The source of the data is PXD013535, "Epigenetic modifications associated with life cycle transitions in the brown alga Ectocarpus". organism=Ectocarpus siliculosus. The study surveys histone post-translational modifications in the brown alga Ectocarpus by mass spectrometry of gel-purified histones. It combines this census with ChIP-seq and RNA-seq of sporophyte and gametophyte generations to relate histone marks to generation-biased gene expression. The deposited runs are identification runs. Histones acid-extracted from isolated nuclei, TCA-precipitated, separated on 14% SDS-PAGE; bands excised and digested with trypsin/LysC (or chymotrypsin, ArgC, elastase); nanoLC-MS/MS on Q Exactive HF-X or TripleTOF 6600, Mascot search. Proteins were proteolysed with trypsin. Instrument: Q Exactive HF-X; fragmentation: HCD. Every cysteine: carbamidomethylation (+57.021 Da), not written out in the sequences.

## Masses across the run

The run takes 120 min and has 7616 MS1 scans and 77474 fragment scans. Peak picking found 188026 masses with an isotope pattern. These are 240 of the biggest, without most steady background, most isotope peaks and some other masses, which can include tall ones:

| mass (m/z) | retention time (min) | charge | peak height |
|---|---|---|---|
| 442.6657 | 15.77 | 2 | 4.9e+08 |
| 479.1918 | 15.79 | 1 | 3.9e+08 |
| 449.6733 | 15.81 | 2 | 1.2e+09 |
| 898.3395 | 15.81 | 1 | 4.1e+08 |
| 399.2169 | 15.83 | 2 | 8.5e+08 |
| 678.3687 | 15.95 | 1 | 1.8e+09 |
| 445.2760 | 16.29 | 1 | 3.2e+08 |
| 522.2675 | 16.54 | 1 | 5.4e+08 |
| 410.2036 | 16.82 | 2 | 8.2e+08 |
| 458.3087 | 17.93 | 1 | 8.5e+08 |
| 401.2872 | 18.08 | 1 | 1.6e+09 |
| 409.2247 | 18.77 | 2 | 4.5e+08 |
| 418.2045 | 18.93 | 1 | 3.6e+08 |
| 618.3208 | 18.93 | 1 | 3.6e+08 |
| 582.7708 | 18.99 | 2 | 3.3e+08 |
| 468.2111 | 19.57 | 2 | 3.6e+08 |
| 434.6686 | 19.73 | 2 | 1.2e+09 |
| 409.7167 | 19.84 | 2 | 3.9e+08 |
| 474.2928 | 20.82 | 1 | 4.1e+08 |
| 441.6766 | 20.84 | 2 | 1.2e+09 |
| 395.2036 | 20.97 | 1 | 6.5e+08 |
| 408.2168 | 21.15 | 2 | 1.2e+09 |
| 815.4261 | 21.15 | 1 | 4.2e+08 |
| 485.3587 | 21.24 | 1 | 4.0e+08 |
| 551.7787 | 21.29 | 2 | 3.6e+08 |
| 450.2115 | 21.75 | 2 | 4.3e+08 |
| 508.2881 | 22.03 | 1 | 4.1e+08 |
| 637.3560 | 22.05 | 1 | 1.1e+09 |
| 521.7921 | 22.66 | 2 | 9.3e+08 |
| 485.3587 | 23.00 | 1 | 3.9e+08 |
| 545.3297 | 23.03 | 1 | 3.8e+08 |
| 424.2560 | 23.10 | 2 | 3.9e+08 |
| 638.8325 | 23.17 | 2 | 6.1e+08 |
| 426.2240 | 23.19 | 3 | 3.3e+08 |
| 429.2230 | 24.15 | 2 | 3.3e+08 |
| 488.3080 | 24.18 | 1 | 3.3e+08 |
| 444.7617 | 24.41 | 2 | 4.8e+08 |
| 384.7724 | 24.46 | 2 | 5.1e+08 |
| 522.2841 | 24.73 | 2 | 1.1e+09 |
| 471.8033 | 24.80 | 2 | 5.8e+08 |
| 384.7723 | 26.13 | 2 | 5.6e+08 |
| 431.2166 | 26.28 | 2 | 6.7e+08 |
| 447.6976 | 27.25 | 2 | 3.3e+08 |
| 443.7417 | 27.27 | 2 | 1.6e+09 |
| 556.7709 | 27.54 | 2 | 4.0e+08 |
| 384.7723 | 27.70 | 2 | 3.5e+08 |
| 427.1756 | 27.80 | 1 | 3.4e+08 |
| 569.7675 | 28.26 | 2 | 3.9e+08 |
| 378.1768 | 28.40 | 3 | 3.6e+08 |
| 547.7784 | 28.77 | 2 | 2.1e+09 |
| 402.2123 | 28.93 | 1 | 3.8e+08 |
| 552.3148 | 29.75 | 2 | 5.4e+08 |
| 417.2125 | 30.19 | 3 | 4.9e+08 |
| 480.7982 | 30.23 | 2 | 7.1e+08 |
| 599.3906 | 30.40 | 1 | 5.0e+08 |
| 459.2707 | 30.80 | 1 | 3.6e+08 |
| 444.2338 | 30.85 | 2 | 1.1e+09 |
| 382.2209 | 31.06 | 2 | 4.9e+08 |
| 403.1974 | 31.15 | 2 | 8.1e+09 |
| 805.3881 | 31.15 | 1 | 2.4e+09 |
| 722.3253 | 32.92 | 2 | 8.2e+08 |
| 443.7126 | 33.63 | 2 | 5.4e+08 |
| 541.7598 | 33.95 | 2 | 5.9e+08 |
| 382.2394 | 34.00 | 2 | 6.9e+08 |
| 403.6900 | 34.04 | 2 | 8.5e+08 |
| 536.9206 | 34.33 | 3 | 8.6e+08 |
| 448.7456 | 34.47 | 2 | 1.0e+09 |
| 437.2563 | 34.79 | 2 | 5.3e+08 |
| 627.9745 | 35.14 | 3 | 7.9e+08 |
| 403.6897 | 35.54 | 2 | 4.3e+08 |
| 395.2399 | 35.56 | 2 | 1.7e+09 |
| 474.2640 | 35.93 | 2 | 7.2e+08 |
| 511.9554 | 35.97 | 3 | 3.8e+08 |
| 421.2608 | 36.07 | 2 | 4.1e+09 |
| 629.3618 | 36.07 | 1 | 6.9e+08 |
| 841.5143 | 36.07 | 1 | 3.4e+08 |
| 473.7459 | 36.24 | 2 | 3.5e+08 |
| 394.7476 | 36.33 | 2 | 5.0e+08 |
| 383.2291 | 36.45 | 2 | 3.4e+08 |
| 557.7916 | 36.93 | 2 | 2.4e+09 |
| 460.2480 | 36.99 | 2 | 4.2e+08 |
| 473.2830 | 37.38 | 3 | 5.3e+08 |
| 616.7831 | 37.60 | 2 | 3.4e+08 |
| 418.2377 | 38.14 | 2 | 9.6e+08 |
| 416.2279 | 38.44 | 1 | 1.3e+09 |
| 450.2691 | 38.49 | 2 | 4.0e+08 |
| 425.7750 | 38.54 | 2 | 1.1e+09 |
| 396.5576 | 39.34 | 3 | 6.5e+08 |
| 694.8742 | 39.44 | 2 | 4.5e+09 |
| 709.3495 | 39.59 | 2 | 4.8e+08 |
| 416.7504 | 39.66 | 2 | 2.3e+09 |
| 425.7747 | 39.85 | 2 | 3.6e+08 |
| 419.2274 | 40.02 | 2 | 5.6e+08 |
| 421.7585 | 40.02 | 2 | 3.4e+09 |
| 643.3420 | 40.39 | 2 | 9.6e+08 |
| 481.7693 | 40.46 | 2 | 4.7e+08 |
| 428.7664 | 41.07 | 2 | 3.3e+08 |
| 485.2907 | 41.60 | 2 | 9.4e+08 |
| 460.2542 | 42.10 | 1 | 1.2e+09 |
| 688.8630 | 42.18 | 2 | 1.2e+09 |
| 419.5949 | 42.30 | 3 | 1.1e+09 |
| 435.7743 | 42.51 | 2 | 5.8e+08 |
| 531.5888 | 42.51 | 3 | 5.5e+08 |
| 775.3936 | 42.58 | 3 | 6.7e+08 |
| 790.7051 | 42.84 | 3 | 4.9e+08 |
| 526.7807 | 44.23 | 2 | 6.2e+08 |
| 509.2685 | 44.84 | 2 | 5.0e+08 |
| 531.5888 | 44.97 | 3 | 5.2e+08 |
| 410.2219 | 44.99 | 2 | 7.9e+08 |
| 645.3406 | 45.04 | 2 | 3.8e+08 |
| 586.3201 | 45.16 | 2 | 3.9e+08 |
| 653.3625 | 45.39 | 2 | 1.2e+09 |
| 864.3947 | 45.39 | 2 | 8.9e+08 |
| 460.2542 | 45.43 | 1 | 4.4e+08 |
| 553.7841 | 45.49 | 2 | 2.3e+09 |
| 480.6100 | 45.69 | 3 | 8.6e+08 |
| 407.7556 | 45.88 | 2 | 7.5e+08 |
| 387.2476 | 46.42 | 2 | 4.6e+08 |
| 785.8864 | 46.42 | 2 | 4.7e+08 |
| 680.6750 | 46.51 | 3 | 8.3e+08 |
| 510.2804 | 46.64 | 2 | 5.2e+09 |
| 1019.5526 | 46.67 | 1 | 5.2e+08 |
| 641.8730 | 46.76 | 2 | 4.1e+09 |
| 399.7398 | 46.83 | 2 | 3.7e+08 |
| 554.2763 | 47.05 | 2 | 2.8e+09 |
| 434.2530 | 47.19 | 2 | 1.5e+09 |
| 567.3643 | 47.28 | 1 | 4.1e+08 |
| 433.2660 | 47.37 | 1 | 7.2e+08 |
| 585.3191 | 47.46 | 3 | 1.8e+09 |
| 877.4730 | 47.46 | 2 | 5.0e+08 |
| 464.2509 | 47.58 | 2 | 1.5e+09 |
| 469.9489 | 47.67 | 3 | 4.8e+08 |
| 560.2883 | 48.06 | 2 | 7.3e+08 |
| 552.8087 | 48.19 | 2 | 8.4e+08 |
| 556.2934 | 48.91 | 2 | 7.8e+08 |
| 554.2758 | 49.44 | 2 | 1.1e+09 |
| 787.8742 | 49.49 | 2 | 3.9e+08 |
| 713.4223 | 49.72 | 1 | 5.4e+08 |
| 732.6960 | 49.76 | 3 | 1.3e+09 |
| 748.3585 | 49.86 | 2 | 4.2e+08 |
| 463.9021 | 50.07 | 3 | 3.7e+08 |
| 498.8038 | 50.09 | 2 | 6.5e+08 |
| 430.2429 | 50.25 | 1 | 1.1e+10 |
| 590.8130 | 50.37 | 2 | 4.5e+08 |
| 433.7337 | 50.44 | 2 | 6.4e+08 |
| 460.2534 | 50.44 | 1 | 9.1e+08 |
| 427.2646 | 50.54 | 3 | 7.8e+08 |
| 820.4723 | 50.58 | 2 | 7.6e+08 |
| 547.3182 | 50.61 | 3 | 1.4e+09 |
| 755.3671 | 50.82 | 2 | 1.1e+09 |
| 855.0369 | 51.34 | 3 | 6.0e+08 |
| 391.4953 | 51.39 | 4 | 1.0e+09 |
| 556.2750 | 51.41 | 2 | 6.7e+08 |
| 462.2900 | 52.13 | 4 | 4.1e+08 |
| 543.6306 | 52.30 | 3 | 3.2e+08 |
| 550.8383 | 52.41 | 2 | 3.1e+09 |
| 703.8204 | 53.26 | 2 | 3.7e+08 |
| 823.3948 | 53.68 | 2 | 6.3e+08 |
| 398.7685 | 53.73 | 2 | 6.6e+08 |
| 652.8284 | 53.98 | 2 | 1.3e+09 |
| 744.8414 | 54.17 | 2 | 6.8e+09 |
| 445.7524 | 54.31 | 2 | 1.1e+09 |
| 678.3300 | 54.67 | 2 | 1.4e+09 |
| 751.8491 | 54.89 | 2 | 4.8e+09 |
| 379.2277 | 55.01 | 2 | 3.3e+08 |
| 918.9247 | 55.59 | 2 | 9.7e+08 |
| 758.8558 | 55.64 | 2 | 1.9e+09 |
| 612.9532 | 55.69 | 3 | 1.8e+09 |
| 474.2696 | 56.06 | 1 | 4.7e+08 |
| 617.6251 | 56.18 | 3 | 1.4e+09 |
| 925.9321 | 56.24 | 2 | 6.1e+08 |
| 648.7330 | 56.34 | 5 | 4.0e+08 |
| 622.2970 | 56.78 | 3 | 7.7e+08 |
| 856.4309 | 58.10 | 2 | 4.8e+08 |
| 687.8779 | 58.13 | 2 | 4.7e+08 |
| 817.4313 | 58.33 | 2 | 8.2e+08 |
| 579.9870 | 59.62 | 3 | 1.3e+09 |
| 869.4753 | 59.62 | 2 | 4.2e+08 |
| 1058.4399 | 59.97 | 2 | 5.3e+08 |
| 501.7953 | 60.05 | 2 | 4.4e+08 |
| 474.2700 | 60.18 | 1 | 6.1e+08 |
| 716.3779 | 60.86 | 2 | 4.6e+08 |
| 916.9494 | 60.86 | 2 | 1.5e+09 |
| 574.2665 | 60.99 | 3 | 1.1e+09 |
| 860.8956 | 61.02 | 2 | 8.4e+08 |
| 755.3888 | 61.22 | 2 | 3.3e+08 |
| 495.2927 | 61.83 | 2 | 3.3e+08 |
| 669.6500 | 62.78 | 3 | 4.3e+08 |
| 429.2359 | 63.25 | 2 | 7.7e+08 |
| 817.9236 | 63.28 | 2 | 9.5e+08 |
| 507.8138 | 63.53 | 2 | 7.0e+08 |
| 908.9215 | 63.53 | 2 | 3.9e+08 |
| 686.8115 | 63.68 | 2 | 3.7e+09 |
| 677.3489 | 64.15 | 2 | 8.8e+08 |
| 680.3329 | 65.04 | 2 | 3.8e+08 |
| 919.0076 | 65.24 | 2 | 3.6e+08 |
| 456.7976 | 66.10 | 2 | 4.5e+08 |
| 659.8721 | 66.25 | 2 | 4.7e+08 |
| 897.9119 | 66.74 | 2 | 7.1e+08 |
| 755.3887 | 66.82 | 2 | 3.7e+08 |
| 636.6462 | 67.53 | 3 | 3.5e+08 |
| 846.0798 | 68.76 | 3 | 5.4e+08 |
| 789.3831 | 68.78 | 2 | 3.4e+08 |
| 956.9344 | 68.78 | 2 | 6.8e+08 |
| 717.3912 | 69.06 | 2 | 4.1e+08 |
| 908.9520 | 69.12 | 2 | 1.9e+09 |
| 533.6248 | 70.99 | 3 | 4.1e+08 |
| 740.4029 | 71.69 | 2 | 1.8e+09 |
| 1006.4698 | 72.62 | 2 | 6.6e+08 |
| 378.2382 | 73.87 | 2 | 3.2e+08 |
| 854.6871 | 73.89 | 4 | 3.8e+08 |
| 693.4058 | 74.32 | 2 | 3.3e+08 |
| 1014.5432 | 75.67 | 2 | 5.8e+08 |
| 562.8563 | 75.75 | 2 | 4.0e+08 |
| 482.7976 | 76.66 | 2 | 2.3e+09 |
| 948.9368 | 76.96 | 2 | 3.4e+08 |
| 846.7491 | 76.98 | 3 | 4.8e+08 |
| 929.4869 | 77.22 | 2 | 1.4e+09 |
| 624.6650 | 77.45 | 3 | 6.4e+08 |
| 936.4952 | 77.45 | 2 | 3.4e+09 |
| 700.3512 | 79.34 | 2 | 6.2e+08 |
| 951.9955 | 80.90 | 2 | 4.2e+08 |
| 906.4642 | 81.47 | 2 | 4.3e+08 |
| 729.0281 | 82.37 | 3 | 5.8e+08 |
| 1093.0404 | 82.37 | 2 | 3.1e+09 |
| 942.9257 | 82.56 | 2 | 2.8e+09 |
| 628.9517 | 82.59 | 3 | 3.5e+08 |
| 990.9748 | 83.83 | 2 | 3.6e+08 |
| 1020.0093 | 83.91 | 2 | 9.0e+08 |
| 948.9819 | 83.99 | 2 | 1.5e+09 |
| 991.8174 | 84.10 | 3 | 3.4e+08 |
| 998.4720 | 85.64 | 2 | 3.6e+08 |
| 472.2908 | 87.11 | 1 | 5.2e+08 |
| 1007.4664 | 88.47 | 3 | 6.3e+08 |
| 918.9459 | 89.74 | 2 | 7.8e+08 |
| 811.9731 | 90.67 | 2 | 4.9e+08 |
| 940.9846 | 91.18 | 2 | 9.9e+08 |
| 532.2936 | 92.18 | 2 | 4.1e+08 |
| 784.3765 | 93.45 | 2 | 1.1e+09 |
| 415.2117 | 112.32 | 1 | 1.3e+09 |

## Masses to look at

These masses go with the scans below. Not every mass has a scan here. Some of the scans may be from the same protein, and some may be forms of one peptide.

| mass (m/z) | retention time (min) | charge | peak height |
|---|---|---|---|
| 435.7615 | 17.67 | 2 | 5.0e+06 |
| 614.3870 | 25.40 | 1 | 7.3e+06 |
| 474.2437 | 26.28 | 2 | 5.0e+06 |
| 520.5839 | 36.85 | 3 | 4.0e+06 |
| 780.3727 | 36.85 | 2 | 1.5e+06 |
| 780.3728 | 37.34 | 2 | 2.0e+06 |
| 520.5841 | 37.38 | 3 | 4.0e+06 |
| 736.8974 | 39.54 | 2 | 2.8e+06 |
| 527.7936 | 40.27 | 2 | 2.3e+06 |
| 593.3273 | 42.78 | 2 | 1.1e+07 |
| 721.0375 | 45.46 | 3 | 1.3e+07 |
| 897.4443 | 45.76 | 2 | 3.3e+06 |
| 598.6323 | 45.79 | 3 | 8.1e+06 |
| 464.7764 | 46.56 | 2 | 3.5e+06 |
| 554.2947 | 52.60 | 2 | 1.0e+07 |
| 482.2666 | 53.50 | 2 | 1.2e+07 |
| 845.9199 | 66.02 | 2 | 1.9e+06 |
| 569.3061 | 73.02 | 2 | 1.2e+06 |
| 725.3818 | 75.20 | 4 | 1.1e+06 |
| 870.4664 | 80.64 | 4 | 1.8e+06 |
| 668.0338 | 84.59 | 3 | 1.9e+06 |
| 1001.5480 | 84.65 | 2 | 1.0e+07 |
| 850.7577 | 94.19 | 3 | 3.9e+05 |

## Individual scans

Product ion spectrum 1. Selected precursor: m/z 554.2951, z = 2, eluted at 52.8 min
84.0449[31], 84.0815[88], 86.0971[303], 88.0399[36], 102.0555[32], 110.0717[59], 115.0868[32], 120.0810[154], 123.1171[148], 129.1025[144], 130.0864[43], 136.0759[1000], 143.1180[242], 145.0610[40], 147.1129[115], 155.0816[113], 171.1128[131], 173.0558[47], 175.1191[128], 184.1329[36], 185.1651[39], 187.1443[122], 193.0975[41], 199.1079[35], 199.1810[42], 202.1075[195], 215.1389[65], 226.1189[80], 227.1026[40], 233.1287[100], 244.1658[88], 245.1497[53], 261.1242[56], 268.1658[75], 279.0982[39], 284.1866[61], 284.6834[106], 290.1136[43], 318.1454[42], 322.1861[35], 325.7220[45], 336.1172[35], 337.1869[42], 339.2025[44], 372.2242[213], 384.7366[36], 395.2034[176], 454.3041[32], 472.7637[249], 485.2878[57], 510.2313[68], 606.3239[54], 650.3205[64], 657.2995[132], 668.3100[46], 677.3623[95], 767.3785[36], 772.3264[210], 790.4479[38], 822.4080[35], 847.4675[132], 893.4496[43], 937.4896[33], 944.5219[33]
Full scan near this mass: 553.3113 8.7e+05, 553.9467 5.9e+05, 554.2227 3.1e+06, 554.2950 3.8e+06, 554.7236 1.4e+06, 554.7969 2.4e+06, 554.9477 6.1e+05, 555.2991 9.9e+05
Peptide: YPGLASFPQK
Conf.: 99%
What each peak is: 84.0449: Q-NH3 immonium, 84.0815: K-NH3 immonium, 86.0971: L/I immonium, 120.0810: F immonium, 129.1025: y1-H2O, 130.0864: y1-NH3, 136.0759: Y immonium, 143.1180: int GL-CO, 147.1129: y1, 155.0816: int PG, 171.1128: int GL, 226.1189: int PQ, 233.1287: a2, 261.1242: b2, 268.1658: int PGL, 318.1454: b3, 339.2025: int PGLA, 372.2242: y3, 472.7637: y9²⁺, 606.3239: y5, 677.3623: y6, 790.4479: y7, 847.4675: y8, 944.5219: y9
Looks chimeric with: DGYDFDGYR, 2+, precursor 554.22. Ions: 173.0558: b2, 175.1191: y1, 336.1172: b3, 395.2034: y3, 510.2313: y4, 657.2995: y5, 772.3264: y6

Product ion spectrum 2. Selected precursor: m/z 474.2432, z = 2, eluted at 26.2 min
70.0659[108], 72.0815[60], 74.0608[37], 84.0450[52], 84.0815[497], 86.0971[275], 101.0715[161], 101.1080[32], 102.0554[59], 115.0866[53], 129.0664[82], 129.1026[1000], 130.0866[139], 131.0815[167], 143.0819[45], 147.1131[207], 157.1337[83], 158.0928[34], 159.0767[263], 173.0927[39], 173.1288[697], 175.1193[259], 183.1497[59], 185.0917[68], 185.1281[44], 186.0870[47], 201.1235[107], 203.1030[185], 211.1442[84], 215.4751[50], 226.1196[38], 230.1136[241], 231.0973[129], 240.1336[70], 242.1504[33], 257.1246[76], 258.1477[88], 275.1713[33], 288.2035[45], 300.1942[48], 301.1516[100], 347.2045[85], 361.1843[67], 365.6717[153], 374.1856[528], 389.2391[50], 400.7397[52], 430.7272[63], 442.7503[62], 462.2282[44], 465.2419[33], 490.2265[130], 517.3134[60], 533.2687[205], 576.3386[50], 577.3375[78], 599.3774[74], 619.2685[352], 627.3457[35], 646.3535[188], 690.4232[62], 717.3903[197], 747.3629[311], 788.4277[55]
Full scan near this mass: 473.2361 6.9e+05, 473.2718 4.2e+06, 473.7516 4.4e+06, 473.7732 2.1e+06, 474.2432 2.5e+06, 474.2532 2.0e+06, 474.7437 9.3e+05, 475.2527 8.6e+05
Peptide: TEAELAASR
Conf.: 70%
What each peak is: 74.0608: a1, 84.0450: E-H2O immonium, 86.0971: L/I immonium, 102.0554: E immonium, 158.0928: y1-NH3, 175.1193: y1, 203.1030: a2, 231.0973: b2, 465.2419: precursor-H2O²⁺, 517.3134: y5, 646.3535: y6, 717.3903: y7
Looks chimeric with: SAAAIADTAR, 2+, precursor 473.75. Ions: 159.0767: b2, 230.1136: b3, 301.1516: b4, 347.2045: y3, 462.2282: y4, 533.2687: y5, 788.4277: y8

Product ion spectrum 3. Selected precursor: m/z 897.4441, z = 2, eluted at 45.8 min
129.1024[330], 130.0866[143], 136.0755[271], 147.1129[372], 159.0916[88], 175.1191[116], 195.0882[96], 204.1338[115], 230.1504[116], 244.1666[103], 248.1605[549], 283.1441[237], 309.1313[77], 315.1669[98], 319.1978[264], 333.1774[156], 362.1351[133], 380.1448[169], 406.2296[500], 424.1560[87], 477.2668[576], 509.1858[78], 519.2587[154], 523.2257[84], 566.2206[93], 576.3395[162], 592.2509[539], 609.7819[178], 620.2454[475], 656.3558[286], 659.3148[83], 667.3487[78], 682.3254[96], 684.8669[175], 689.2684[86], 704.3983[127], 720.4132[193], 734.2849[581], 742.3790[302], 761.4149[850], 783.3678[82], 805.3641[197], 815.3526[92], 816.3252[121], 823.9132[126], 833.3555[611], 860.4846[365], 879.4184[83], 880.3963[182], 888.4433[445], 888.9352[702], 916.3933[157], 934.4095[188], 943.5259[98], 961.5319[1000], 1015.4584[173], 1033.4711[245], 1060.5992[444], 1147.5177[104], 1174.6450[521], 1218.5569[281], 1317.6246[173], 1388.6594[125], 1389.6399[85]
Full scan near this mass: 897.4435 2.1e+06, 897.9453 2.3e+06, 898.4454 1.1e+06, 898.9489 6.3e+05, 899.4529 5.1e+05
Peptide: FYDGHNVTVGGAVASATK
Conf.: 99%
What each peak is: 129.1024: y1-H2O, 130.0866: y1-NH3, 136.0755: Y immonium, 147.1129: y1, 195.0882: int GH, 230.1504: y2-H2O, 248.1605: y2, 283.1441: a2, 309.1313: int GHN, 315.1669: int NVT, 319.1978: y3, 406.2296: y4, 424.1560: int DGHN, 477.2668: y5, 576.3395: y6, 592.2509: a5, 609.7819: b12²⁺, 620.2454: b5, 656.3558: y14²⁺, 659.3148: b13²⁺, 684.8669: y15²⁺, 704.3983: y8, 734.2849: b6, 742.3790: y16²⁺, 761.4149: y9, 805.3641: a7, 815.3526: b7-H2O, 816.3252: b7-NH3, 823.9132: y17²⁺, 833.3555: b7, 860.4846: y10, 888.4433: precursor-H2O²⁺, 888.9352: precursor-NH3²⁺, 916.3933: b8-H2O, 934.4095: b8, 943.5259: y11-H2O, 961.5319: y11, 1015.4584: b9-H2O, 1033.4711: b9, 1060.5992: y12, 1147.5177: b11, 1174.6450: y13, 1218.5569: b12, 1317.6246: b13, 1388.6594: b14

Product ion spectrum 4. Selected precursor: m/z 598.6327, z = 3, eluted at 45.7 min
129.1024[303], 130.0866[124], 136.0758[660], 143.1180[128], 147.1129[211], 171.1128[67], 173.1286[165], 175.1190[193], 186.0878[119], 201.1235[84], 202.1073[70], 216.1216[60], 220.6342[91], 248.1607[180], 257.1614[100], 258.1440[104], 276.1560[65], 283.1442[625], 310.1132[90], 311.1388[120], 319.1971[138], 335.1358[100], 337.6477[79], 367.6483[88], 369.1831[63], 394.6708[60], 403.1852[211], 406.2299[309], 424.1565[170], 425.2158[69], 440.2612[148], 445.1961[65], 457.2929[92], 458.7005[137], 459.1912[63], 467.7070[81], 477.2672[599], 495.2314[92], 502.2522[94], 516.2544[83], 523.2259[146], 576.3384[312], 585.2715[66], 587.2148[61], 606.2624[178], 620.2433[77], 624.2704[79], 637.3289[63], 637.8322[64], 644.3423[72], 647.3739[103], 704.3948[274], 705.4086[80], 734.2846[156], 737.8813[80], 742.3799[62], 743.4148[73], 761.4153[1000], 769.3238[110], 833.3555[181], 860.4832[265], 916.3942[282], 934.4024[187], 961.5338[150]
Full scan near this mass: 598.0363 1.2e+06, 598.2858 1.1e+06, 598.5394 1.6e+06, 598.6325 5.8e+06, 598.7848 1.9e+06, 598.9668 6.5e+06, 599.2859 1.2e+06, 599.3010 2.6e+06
Same neutral mass as scan 3, in a different charge state and at about the same time. The peaks in common include scan 3's y4, y5, y6, y8, y9, y10, y11 and y16²⁺.
Peptide: FYDGHNVTVGGAVASATK
Conf.: 99%
What each peak is: 129.1024: y1-H2O, 130.0866: y1-NH3, 136.0758: Y immonium, 143.1180: int AV-CO, 147.1129: y1, 171.1128: int AV, 173.1286: int VT-CO, 186.0878: int GGA, 201.1235: int VT, 248.1607: y2, 258.1440: int TVG, 283.1442: a2, 310.1132: int DGH, 311.1388: b2, 319.1971: y3, 367.6483: b6²⁺, 406.2299: y4, 424.1565: int DGHN, 458.7005: b8-H2O²⁺, 459.1912: b8-NH3²⁺, 467.7070: b8²⁺, 477.2672: y5, 576.3384: y6, 620.2433: b5, 647.3739: y7, 704.3948: y8, 734.2846: b6, 742.3799: y16²⁺, 761.4153: y9, 833.3555: b7, 860.4832: y10, 916.3942: b8-H2O, 934.4024: b8, 961.5338: y11

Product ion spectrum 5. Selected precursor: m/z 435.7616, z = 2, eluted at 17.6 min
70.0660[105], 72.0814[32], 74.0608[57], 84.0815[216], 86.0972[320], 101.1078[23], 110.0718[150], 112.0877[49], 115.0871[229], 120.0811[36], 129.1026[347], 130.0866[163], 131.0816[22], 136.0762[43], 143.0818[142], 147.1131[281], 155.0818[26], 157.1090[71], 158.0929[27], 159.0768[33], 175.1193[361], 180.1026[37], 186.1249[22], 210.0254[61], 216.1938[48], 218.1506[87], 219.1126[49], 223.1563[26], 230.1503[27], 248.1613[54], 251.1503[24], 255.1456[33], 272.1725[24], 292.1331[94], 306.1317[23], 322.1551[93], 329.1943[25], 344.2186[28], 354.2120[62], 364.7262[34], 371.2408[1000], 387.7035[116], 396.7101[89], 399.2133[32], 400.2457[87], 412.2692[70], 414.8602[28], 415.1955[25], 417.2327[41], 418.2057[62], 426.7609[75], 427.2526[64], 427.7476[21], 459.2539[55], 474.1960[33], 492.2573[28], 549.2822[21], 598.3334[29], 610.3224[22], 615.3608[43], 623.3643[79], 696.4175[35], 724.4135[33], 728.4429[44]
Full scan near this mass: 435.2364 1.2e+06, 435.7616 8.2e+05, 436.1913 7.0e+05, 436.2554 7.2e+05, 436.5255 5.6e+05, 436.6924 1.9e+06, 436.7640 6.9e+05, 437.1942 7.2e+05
Peptide: AAIRPNTK
Conf.: 99%
What each peak is: 70.0660: P immonium, 74.0608: T immonium, 84.0815: K-NH3 immonium, 86.0972: L/I immonium, 101.1078: K immonium, 112.0877: R-NH3 immonium, 115.0871: a2, 129.1026: y1-H2O, 130.0866: y1-NH3, 143.0818: b2, 147.1131: y1, 230.1503: y2-H2O, 248.1613: y2, 364.7262: y6²⁺, 400.2457: y7²⁺, 412.2692: b4, 426.7609: precursor-H2O²⁺, 427.2526: precursor-NH3²⁺, 459.2539: y4, 598.3334: y5-NH3, 615.3608: y5, 623.3643: b6, 696.4175: a7, 724.4135: b7, 728.4429: y6

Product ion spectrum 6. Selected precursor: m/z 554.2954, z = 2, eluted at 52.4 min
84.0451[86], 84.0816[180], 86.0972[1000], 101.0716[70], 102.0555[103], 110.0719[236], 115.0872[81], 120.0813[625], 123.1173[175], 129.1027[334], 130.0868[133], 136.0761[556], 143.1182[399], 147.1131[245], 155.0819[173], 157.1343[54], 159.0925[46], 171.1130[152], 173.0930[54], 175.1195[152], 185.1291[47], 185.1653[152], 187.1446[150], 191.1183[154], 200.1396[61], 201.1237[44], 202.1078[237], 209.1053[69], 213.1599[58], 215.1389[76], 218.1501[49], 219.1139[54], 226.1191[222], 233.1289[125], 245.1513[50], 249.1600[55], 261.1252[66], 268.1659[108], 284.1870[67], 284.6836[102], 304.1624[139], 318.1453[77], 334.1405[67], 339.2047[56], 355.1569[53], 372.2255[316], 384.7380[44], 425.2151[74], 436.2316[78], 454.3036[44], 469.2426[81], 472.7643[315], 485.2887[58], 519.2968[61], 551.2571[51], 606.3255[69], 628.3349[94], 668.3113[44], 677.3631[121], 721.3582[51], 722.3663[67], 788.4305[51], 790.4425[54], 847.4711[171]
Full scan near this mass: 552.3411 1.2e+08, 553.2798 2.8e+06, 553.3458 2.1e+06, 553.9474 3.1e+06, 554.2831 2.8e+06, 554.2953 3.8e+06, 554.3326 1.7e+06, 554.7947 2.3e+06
The same precursor as scan 1 and at about the same time. Recurring here: scan 1's b3, y1, y3, y5, y6, y7, y8 and y9²⁺.
Peptide: YPGLASFPQK
Conf.: 99%
What each peak is: 84.0451: Q-NH3 immonium, 84.0816: K-NH3 immonium, 86.0972: L/I immonium, 101.0716: Q immonium, 120.0813: F immonium, 129.1027: y1-H2O, 130.0868: y1-NH3, 136.0761: Y immonium, 143.1182: int GL-CO, 147.1131: y1, 155.0819: int PG, 157.1343: int LA-CO, 171.1130: int GL, 185.1291: int LA, 226.1191: int PQ, 233.1289: a2, 261.1252: b2, 268.1659: int PGL, 318.1453: b3, 339.2047: int PGLA, 372.2255: y3, 472.7643: y9²⁺, 519.2968: y4, 606.3255: y5, 677.3631: y6, 790.4425: y7, 847.4711: y8

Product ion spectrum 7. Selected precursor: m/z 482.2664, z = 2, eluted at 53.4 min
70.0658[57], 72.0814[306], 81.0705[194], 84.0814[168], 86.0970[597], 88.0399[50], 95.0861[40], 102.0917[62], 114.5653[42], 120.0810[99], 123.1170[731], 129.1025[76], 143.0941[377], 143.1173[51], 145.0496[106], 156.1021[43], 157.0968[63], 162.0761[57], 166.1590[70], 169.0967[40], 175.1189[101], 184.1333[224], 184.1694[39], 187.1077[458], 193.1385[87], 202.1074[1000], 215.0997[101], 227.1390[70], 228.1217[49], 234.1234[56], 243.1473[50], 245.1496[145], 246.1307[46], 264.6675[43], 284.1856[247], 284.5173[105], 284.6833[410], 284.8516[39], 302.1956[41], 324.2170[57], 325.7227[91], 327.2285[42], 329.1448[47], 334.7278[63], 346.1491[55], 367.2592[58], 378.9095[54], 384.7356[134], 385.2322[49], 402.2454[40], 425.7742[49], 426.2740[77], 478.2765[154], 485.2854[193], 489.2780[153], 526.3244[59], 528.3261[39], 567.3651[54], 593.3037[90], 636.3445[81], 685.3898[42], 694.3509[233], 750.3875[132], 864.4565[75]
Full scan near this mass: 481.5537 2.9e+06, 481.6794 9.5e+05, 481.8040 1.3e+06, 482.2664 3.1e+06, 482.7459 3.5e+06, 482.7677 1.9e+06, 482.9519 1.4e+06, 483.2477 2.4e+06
Peptide: VGITDGFVR
Conf.: 99%
What each peak is: 72.0814: V immonium, 86.0970: L/I immonium, 88.0399: D immonium, 120.0810: F immonium, 129.1025: a2, 157.0968: b2, 175.1189: y1, 478.2765: y4, 593.3037: y5, 694.3509: y6, 864.4565: y8

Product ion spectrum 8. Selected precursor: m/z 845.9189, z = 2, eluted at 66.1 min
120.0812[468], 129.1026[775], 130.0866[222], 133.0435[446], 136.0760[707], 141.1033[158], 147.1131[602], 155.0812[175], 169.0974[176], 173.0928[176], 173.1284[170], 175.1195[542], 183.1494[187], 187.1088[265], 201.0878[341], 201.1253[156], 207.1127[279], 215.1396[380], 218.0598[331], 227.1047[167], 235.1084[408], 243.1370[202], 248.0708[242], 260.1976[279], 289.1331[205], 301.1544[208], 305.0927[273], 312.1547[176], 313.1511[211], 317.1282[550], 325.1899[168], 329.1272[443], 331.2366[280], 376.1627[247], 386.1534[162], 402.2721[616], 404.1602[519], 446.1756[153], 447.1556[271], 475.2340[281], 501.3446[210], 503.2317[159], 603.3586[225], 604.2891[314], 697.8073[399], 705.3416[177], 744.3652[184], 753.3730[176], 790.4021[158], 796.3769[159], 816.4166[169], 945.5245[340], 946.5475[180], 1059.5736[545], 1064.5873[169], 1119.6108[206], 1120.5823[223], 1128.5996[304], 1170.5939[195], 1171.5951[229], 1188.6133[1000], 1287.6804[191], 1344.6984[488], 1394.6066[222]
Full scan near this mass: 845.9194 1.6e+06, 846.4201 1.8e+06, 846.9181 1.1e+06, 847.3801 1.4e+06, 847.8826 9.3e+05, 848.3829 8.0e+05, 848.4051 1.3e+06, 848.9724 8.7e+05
Peptide: VSCGVENTDDLVAALK
Conf.: 99%
What each peak is: 129.1026: y1-H2O, 130.0866: y1-NH3, 133.0435: C(cam) immonium, 147.1131: y1, 169.0974: b2-H2O, 187.1088: b2, 260.1976: y2, 305.0927: int SCG, 317.1282: int CGV, 329.1272: b3-H2O, 331.2366: y3, 376.1627: a4, 386.1534: b4-H2O, 402.2721: y4, 404.1602: b4, 475.2340: a5, 501.3446: y5, 503.2317: b5, 744.3652: y14-NH3²⁺, 796.3769: y15²⁺, 945.5245: y9, 1059.5736: y10, 1170.5939: y11-H2O, 1171.5951: y11-NH3, 1188.6133: y11, 1287.6804: y12, 1344.6984: y13

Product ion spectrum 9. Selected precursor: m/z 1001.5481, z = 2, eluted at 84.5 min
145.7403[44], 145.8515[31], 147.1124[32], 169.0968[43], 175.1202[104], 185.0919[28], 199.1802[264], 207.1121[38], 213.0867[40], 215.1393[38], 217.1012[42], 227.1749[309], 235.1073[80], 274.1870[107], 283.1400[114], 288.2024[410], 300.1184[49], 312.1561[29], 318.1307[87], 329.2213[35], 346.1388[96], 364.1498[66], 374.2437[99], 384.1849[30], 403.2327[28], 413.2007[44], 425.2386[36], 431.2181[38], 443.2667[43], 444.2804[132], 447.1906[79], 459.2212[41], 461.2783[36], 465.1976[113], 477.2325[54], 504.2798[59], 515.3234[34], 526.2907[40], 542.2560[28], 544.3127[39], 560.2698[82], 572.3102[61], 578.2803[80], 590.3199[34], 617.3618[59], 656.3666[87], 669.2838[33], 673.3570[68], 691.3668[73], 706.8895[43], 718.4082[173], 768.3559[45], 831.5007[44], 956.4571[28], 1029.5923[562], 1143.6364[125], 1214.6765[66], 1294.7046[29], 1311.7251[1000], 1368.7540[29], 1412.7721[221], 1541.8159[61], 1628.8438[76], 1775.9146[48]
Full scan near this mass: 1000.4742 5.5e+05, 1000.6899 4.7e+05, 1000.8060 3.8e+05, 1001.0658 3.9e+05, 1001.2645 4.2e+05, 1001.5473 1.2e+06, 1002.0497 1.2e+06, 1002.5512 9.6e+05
Peptide: LIFSETPANPTLTLTDIR
Conf.: 99%
What each peak is: 169.0968: int PA, 175.1202: y1, 199.1802: a2, 207.1121: int FS-CO, 215.1393: int TL, 227.1749: b2, 235.1073: int FS, 283.1400: int PAN, 288.2024: y2, 300.1184: int SET-H2O, 318.1307: int SET, 346.1388: int FSE-H2O, 364.1498: int FSE, 374.2437: b3, 384.1849: int TPAN, 403.2327: y3, 443.2667: b4-H2O, 461.2783: b4, 465.1976: int FSET, 477.2325: int IFSE, 504.2798: y4, 572.3102: b5-H2O, 590.3199: b5, 617.3618: y5, 656.3666: y12²⁺, 673.3570: b6-H2O, 691.3668: b6, 706.8895: y13²⁺, 718.4082: y6, 831.5007: y7, 1029.5923: y9, 1143.6364: y10, 1214.6765: y11, 1294.7046: y12-NH3, 1311.7251: y12, 1412.7721: y13, 1541.8159: y14, 1628.8438: y15, 1775.9146: y16

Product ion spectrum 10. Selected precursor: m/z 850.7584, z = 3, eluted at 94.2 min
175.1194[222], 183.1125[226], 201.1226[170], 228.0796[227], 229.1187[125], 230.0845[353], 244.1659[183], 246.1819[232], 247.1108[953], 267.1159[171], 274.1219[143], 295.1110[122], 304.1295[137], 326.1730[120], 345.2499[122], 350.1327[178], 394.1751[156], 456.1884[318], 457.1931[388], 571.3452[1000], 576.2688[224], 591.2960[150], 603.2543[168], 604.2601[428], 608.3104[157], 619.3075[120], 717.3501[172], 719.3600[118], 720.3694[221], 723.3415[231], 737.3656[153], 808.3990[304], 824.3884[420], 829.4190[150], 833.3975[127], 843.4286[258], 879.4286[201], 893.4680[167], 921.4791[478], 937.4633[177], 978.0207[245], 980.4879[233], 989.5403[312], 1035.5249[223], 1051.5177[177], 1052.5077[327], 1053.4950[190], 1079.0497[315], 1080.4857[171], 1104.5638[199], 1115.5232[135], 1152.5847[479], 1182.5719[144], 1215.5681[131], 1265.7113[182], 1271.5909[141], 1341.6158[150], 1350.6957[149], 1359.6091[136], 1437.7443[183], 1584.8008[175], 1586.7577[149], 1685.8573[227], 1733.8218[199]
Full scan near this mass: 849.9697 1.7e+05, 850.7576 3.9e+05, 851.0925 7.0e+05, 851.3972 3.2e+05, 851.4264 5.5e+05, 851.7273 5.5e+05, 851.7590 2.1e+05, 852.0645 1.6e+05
Peptide: VM[Oxidation]FSDLGVTFSFVDFRDPEVVK
Conf.: 99%
What each peak is: 183.1125: b2-CH4SO, 246.1819: y2, 247.1108: b2, 326.1730: int PEV, 345.2499: y3, 350.1327: int FSD, 394.1751: b3, 571.3452: y5, 719.3600: y12²⁺, 829.4190: precursor-CH4SO³⁺, 843.4286: y14²⁺, 921.4791: y16²⁺, 978.0207: y17²⁺, 989.5403: y8, 1035.5249: y18²⁺, 1079.0497: y19²⁺, 1104.5638: y9, 1152.5847: y20²⁺, 1182.5719: b11-H2O, 1350.6957: y11, 1437.7443: y12, 1584.8008: y13, 1685.8573: y14

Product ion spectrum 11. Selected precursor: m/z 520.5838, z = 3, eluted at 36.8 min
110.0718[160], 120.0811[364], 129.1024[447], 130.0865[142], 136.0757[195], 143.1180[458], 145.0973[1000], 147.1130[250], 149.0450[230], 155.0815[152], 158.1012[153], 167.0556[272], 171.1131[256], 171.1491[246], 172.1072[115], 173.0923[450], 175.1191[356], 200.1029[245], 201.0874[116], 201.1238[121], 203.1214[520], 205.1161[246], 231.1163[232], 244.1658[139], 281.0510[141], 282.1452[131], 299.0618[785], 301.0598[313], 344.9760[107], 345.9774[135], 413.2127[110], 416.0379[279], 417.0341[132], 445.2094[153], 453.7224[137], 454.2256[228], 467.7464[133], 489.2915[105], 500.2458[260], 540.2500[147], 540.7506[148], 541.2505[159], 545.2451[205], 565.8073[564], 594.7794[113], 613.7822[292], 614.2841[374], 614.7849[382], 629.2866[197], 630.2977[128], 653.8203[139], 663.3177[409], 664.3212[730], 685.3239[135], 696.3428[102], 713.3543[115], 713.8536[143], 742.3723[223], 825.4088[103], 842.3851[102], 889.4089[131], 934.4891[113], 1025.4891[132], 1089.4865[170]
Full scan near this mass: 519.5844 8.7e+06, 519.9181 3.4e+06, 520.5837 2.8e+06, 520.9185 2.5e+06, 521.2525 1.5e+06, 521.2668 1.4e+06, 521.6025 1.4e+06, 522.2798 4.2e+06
Peptide: TAQAVAEM[Oxidation]LESHEK
Conf.: 99%
What each peak is: 110.0718: H immonium, 129.1024: y1-H2O, 130.0865: y1-NH3, 145.0973: a2, 147.1130: y1, 155.0815: b2-H2O, 173.0923: b2, 413.2127: y3, 445.2094: y7²⁺, 454.2256: b5-NH3, 500.2458: y4, 545.2451: y9²⁺, 594.7794: y10²⁺, 629.2866: y5, 630.2977: y11²⁺, 685.3239: y12-H2O²⁺, 742.3723: y6, 825.4088: y7-CH4SO, 889.4089: y7, 1025.4891: y9-CH4SO, 1089.4865: y9

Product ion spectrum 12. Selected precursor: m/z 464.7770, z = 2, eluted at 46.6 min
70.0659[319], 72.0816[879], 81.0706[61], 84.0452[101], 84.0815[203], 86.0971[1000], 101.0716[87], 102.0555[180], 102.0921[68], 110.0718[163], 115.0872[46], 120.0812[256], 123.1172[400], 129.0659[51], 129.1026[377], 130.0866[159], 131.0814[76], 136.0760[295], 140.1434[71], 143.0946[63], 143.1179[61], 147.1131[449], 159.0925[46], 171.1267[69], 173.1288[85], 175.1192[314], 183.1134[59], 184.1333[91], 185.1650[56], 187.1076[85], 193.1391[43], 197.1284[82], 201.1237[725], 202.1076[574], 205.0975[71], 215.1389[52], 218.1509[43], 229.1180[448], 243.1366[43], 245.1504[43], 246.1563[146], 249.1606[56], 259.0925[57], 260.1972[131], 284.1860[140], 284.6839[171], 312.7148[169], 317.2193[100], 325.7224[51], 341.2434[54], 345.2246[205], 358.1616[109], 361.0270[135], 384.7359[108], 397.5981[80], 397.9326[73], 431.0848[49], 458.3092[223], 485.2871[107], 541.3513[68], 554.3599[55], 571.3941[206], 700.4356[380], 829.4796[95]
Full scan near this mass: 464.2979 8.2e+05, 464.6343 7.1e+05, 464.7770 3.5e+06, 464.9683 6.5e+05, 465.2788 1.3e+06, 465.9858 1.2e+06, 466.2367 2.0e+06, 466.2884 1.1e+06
Peptide: VEELLVAR
Conf.: 99%
What each peak is: 72.0816: V immonium, 84.0452: E-H2O immonium, 86.0971: L/I immonium, 102.0555: E immonium, 175.1192: y1, 201.1237: a2, 215.1389: int EL-CO, 229.1180: b2, 243.1366: int EL, 246.1563: y2, 259.0925: int EE, 345.2246: y3, 358.1616: b3, 458.3092: y4, 571.3941: y5, 700.4356: y6, 829.4796: y7

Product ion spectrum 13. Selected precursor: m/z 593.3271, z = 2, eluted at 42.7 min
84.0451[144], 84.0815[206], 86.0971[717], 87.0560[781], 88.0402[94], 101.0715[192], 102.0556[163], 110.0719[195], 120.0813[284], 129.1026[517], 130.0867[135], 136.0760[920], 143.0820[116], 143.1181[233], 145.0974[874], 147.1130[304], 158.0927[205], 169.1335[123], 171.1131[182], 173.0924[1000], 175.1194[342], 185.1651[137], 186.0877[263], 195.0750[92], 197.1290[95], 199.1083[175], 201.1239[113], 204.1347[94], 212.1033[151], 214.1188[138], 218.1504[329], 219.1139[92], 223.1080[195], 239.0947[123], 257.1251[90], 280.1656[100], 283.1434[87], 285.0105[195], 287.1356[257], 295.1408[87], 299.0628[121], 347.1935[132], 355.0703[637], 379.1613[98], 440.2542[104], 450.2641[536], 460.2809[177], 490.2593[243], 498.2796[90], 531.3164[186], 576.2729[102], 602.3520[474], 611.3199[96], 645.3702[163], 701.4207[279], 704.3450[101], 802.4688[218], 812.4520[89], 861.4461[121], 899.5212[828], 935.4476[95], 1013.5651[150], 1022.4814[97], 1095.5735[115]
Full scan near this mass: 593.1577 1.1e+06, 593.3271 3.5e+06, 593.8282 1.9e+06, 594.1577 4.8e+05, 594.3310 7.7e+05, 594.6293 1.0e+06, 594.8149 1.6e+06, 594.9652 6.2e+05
Peptide: TANPTVAALEAK
Conf.: 99%
What each peak is: 84.0451: E-H2O immonium, 84.0815: K-NH3 immonium, 86.0971: L/I immonium, 87.0560: N immonium, 102.0556: E immonium, 129.1026: y1-H2O, 130.0867: y1-NH3, 143.0820: int AA, 143.1181: int VA-CO, 145.0974: a2, 147.1130: y1, 158.0927: int AN-CO, 171.1131: int VA, 173.0924: b2, 186.0877: int AN, 199.1083: int PT, 201.1239: y2-NH3, 212.1033: int NP, 218.1504: y2, 287.1356: b3, 347.1935: y3, 440.2542: int PTVAA, 450.2641: y9²⁺, 460.2809: y4, 498.2796: y10-H2O²⁺, 531.3164: y5, 602.3520: y6, 701.4207: y7, 802.4688: y8, 899.5212: y9, 1013.5651: y10

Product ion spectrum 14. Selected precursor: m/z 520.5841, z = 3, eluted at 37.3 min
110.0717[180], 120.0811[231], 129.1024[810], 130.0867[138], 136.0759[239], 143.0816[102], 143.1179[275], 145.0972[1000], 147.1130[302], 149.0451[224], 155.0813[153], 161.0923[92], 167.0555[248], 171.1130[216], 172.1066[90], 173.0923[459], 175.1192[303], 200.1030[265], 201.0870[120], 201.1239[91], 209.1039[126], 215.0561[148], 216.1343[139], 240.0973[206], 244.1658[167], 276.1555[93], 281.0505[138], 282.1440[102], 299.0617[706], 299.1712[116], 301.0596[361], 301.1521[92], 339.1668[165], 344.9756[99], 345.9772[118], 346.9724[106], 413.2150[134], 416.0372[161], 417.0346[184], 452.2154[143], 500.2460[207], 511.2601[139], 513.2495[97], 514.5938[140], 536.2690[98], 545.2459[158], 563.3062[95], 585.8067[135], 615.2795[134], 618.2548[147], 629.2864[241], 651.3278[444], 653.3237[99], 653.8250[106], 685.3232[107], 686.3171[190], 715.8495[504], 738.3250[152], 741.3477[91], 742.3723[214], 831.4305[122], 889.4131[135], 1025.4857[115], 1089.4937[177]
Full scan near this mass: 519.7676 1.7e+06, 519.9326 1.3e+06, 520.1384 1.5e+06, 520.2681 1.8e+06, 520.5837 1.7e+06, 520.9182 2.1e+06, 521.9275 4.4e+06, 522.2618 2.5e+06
Same precursor as scan 11. The peaks in common include scan 11's y1, y3, y4, y5, y6, y7, y9 and y9²⁺.
Peptide: TAQAVAEM[Oxidation]LESHEK
Conf.: 99%
What each peak is: 110.0717: H immonium, 129.1024: y1-H2O, 130.0867: y1-NH3, 145.0972: a2, 147.1130: y1, 155.0813: b2-H2O, 173.0923: b2, 276.1555: y2, 299.1712: int QAV, 301.1521: b3, 413.2150: y3, 500.2460: y4, 513.2495: y9-CH4SO²⁺, 545.2459: y9²⁺, 629.2864: y5, 653.3237: b7-H2O, 685.3232: y12-H2O²⁺, 742.3723: y6, 889.4131: y7, 1025.4857: y9-CH4SO, 1089.4937: y9

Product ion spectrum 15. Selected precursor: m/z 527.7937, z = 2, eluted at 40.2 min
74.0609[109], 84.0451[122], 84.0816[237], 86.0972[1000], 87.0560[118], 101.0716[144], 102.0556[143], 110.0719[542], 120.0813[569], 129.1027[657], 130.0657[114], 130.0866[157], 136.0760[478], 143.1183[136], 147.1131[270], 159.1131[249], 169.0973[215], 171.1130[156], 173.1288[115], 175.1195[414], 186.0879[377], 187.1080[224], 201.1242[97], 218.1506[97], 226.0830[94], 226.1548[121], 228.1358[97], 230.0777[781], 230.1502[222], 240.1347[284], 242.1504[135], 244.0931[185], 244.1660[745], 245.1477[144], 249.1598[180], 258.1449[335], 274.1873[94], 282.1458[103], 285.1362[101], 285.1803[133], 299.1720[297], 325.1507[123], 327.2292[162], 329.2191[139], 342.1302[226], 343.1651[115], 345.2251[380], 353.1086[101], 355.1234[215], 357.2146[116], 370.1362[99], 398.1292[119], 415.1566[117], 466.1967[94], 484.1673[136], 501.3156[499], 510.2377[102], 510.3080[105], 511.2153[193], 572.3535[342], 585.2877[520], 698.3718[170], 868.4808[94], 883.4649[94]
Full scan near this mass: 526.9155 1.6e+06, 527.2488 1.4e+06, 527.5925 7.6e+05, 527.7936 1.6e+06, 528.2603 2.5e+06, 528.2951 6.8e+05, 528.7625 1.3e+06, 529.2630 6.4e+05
Peptide: VSAVIPEDPK
Conf.: 99%
What each peak is: 84.0451: E-H2O immonium, 84.0816: K-NH3 immonium, 86.0972: L/I immonium, 102.0556: E immonium, 129.1027: y1-H2O, 130.0866: y1-NH3, 147.1131: y1, 159.1131: a2, 169.0973: b2-H2O, 187.1080: b2, 226.1548: y2-H2O, 230.1502: a3, 240.1347: b3-H2O, 244.1660: y2, 258.1449: b3, 329.2191: a4, 342.1302: int PED, 357.2146: b4, 585.2877: y5, 698.3718: y6, 868.4808: y8

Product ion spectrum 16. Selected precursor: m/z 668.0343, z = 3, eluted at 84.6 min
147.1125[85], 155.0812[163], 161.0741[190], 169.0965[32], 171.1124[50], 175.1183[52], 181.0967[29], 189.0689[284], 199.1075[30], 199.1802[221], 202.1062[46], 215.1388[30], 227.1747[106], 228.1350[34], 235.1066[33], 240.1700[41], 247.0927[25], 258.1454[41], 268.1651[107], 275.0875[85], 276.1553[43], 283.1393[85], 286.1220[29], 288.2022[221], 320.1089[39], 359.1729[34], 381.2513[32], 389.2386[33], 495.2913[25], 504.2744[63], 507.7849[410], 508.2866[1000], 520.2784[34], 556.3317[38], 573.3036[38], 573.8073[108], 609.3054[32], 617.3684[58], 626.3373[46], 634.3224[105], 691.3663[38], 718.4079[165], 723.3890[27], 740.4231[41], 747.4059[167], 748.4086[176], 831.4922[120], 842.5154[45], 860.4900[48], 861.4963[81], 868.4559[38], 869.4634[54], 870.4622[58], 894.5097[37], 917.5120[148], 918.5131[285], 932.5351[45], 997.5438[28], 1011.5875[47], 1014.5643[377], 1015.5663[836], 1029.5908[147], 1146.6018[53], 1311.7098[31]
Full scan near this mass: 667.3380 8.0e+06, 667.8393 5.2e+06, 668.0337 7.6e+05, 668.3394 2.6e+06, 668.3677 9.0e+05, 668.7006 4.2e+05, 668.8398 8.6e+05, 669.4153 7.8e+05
Same neutral mass as scan 9, in a different charge state and at about the same time. The peaks in common include that scan's b2, b6, y1, y2, y4, y6, y7 and y9.
Peptide: LIFSETPANPTLTLTDIR
Conf.: 99%
What each peak is: 175.1183: y1, 199.1802: a2, 227.1747: b2, 288.2022: y2, 504.2744: y4, 691.3663: b6, 718.4079: y6, 831.4922: y7, 932.5351: y8, 1011.5875: y9-H2O, 1029.5908: y9
Looks chimeric with: GMMPGILNMLEK, 2+, precursor 667.34. Ions: 147.1125: y1, 189.0689: b2, 276.1553: y2, 320.1089: b3, 389.2386: y3, 520.2784: y4, 634.3224: y5, 747.4059: y6, 860.4900: y7, 917.5120: y8, 1014.5643: y9

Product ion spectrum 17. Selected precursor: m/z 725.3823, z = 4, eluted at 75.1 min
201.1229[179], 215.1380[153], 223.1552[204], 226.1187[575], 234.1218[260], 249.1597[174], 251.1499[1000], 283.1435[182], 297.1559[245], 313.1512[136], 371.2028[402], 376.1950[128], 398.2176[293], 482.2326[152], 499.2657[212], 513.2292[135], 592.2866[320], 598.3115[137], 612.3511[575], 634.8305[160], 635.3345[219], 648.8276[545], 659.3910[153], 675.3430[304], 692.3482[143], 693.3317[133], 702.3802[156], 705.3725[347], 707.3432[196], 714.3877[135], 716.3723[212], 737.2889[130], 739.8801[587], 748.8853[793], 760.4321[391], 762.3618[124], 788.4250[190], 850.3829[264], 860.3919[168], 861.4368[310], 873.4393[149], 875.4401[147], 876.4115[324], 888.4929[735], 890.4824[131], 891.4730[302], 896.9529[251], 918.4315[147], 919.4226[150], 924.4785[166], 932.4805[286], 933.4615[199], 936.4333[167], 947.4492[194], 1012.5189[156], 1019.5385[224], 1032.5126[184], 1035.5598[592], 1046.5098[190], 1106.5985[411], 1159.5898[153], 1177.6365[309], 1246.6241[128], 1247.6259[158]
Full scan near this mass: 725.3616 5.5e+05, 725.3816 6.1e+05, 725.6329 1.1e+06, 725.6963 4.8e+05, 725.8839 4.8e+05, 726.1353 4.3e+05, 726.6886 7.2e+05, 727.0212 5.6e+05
Peptide: LHFYSNIHGNIISPQAAFYILQHSK
Conf.: 99%
What each peak is: 201.1229: int IS, 223.1552: a2, 226.1187: int PQ, 251.1499: b2, 297.1559: int PQA, 313.1512: int SPQ, 371.2028: y3, 398.2176: b3, 482.2326: y4-NH3, 499.2657: y4, 592.2866: b10²⁺, 598.3115: b16³⁺, 612.3511: y5, 648.8276: b11²⁺, 705.3725: b12²⁺, 739.8801: b13-H2O²⁺, 748.8853: b13²⁺, 762.3618: b6, 861.4368: b15²⁺, 875.4401: b7, 888.4929: y7, 896.9529: b16²⁺, 932.4805: b17²⁺, 1035.5598: y8, 1106.5985: y9, 1177.6365: y10

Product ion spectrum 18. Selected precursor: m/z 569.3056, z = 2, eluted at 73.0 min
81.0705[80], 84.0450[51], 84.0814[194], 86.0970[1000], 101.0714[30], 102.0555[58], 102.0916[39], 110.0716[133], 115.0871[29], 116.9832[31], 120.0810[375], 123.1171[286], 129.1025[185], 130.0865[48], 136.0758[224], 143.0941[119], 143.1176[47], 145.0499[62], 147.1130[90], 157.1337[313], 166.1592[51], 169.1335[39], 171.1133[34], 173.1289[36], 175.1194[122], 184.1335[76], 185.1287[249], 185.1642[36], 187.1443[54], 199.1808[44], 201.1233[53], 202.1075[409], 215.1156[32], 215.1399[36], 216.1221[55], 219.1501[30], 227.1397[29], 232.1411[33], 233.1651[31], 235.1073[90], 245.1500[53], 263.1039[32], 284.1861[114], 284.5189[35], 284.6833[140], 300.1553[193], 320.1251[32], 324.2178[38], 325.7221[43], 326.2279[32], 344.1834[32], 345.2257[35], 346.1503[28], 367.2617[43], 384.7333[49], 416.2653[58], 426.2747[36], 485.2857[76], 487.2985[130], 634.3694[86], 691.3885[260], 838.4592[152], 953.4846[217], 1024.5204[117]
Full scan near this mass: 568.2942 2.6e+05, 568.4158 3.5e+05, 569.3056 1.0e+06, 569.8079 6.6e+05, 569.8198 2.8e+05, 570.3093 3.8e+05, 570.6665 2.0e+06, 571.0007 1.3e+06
Peptide: IADFGFAALGR
Conf.: 99%
What each peak is: 86.0970: L/I immonium, 120.0810: F immonium, 143.1176: int LG-CO, 157.1337: a2, 171.1133: int LG, 175.1194: y1, 185.1287: b2, 215.1156: y2-NH3, 232.1411: y2, 235.1073: int DF-CO, 263.1039: int DF, 300.1553: b3, 320.1251: int DFG, 345.2257: y3, 416.2653: y4, 487.2985: y5, 634.3694: y6, 691.3885: y7, 838.4592: y8, 953.4846: y9, 1024.5204: y10

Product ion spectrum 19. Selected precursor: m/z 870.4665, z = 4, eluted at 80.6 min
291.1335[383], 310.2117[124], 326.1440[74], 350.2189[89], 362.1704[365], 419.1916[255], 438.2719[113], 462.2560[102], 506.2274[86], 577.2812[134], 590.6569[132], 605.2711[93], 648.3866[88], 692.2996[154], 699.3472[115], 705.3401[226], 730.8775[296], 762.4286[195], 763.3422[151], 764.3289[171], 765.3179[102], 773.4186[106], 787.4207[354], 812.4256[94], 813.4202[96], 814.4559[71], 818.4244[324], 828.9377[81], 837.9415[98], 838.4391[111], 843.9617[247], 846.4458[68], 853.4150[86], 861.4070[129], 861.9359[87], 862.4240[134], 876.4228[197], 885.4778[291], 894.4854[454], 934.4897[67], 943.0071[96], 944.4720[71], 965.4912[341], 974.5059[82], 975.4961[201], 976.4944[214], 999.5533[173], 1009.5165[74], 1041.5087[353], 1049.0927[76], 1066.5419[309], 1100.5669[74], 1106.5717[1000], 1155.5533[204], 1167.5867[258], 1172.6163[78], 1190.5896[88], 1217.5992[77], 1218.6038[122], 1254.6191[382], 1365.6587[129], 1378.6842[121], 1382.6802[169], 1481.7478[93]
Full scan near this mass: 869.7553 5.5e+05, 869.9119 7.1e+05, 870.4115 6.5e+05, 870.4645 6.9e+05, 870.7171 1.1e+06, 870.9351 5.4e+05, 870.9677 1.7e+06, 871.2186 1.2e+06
Peptide: LVHQGINPDKETGAILTPIVQSTTFIQDSVEK
Conf.: 99%
What each peak is: 310.2117: int PIV, 350.2189: b3, 438.2719: int PIVQ, 462.2560: y4, 577.2812: y5, 648.3866: b6, 705.3401: y6, 730.8775: b14²⁺, 762.4286: b7, 787.4207: b15²⁺, 818.4244: y7, 843.9617: b16²⁺, 846.4458: y15²⁺, 885.4778: b17-H2O²⁺, 894.4854: b17²⁺, 943.0071: b18²⁺, 965.4912: y8, 974.5059: b9, 999.5533: b19²⁺, 1049.0927: b20²⁺, 1066.5419: y9, 1167.5867: y10, 1254.6191: y11, 1365.6587: y12-NH3, 1382.6802: y12, 1481.7478: y13

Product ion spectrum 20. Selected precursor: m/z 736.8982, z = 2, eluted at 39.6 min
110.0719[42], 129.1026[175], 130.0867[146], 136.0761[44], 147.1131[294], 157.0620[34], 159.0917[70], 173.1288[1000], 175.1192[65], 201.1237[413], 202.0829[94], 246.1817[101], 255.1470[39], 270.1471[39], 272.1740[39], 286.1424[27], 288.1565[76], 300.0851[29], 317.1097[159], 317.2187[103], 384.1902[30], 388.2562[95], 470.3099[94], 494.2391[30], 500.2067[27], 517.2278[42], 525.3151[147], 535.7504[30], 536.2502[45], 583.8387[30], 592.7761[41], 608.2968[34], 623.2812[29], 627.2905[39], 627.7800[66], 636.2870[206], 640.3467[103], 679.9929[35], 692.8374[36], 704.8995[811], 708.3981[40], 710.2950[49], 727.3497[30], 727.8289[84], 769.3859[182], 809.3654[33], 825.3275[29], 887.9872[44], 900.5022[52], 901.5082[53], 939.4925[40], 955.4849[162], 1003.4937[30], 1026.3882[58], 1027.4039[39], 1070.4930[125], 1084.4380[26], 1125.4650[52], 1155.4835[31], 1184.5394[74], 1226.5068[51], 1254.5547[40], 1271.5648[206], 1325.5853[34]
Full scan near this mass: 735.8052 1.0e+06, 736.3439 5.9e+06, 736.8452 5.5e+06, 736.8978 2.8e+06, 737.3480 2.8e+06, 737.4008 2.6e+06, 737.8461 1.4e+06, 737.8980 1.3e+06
Peptide: no reliable match
A peptide near this m/z would explain some peaks: SLSNDWEDHAAVK, 2+, precursor 736.34. Ions: 147.1131: y1, 201.1237: b2, 246.1817: y2, 288.1565: b3, 317.2187: y3, 388.2562: y4, 517.2278: b5, 525.3151: y5, 769.3859: y7, 1070.4930: y9, 1084.4380: b9, 1184.5394: y10, 1226.5068: b11, 1271.5648: y11

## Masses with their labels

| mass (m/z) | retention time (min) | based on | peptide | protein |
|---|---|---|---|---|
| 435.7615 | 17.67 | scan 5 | AAIRPNTK | CGL |
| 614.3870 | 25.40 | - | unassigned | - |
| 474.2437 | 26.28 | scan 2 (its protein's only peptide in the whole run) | TEAELAASR (uncertain) | Kinesin motor domain-containing protein (D8LDX8), if the peptide is right (rests on one peptide) |
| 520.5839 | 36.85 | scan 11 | TAQAVAEM[Oxidation]LESHEK | CGL |
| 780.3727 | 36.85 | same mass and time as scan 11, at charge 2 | TAQAVAEM[Oxidation]LESHEK | CGL |
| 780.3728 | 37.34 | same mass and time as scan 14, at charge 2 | TAQAVAEM[Oxidation]LESHEK | CGL |
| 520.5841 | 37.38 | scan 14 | TAQAVAEM[Oxidation]LESHEK | CGL |
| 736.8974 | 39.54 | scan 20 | unassigned | - |
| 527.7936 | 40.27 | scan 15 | VSAVIPEDPK | non-specific serine/threonine protein kinase (D7FU86) |
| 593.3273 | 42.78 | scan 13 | TANPTVAALEAK | CGL |
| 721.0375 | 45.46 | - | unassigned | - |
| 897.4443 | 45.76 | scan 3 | FYDGHNVTVGGAVASATK | CGL |
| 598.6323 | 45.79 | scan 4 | FYDGHNVTVGGAVASATK | CGL |
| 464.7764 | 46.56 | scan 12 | VEELLVAR | non-specific serine/threonine protein kinase (D7FU86) |
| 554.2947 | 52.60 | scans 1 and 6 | YPGLASFPQK | CGL |
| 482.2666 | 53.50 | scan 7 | VGITDGFVR | CGL |
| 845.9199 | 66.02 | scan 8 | VSCGVENTDDLVAALK | CGL |
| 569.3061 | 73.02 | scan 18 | IADFGFAALGR | non-specific serine/threonine protein kinase (D7FU86) |
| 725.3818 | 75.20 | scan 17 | LHFYSNIHGNIISPQAAFYILQHSK | CGL |
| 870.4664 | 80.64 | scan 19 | LVHQGINPDKETGAILTPIVQSTTFIQDSVEK | CGL |
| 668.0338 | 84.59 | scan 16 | LIFSETPANPTLTLTDIR | CGL |
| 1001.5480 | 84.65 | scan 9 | LIFSETPANPTLTLTDIR | CGL |
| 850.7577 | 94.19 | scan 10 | VM[Oxidation]FSDLGVTFSFVDFRDPEVVK | CGL |

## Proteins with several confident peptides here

- Scans 1, 3, 4, 5, 6, 7, 8, 9, 10, 11, 13, 14, 16, 17 and 19: 11 peptides of plant cystathionine gamma-synthase (CGL, D8LJS6). These scans cover residues 20-51, 62-73, 124-171, 213-230, 236-260, 272-285, 291-300 and 370-394 of its 400 residues.
- Scans 12, 15 and 18: 3 peptides of non-specific serine/threonine protein kinase (Esi_0268_0028, D7FU86). These scans cover residues 307-317, 582-591 and 648-655 of its 680 residues.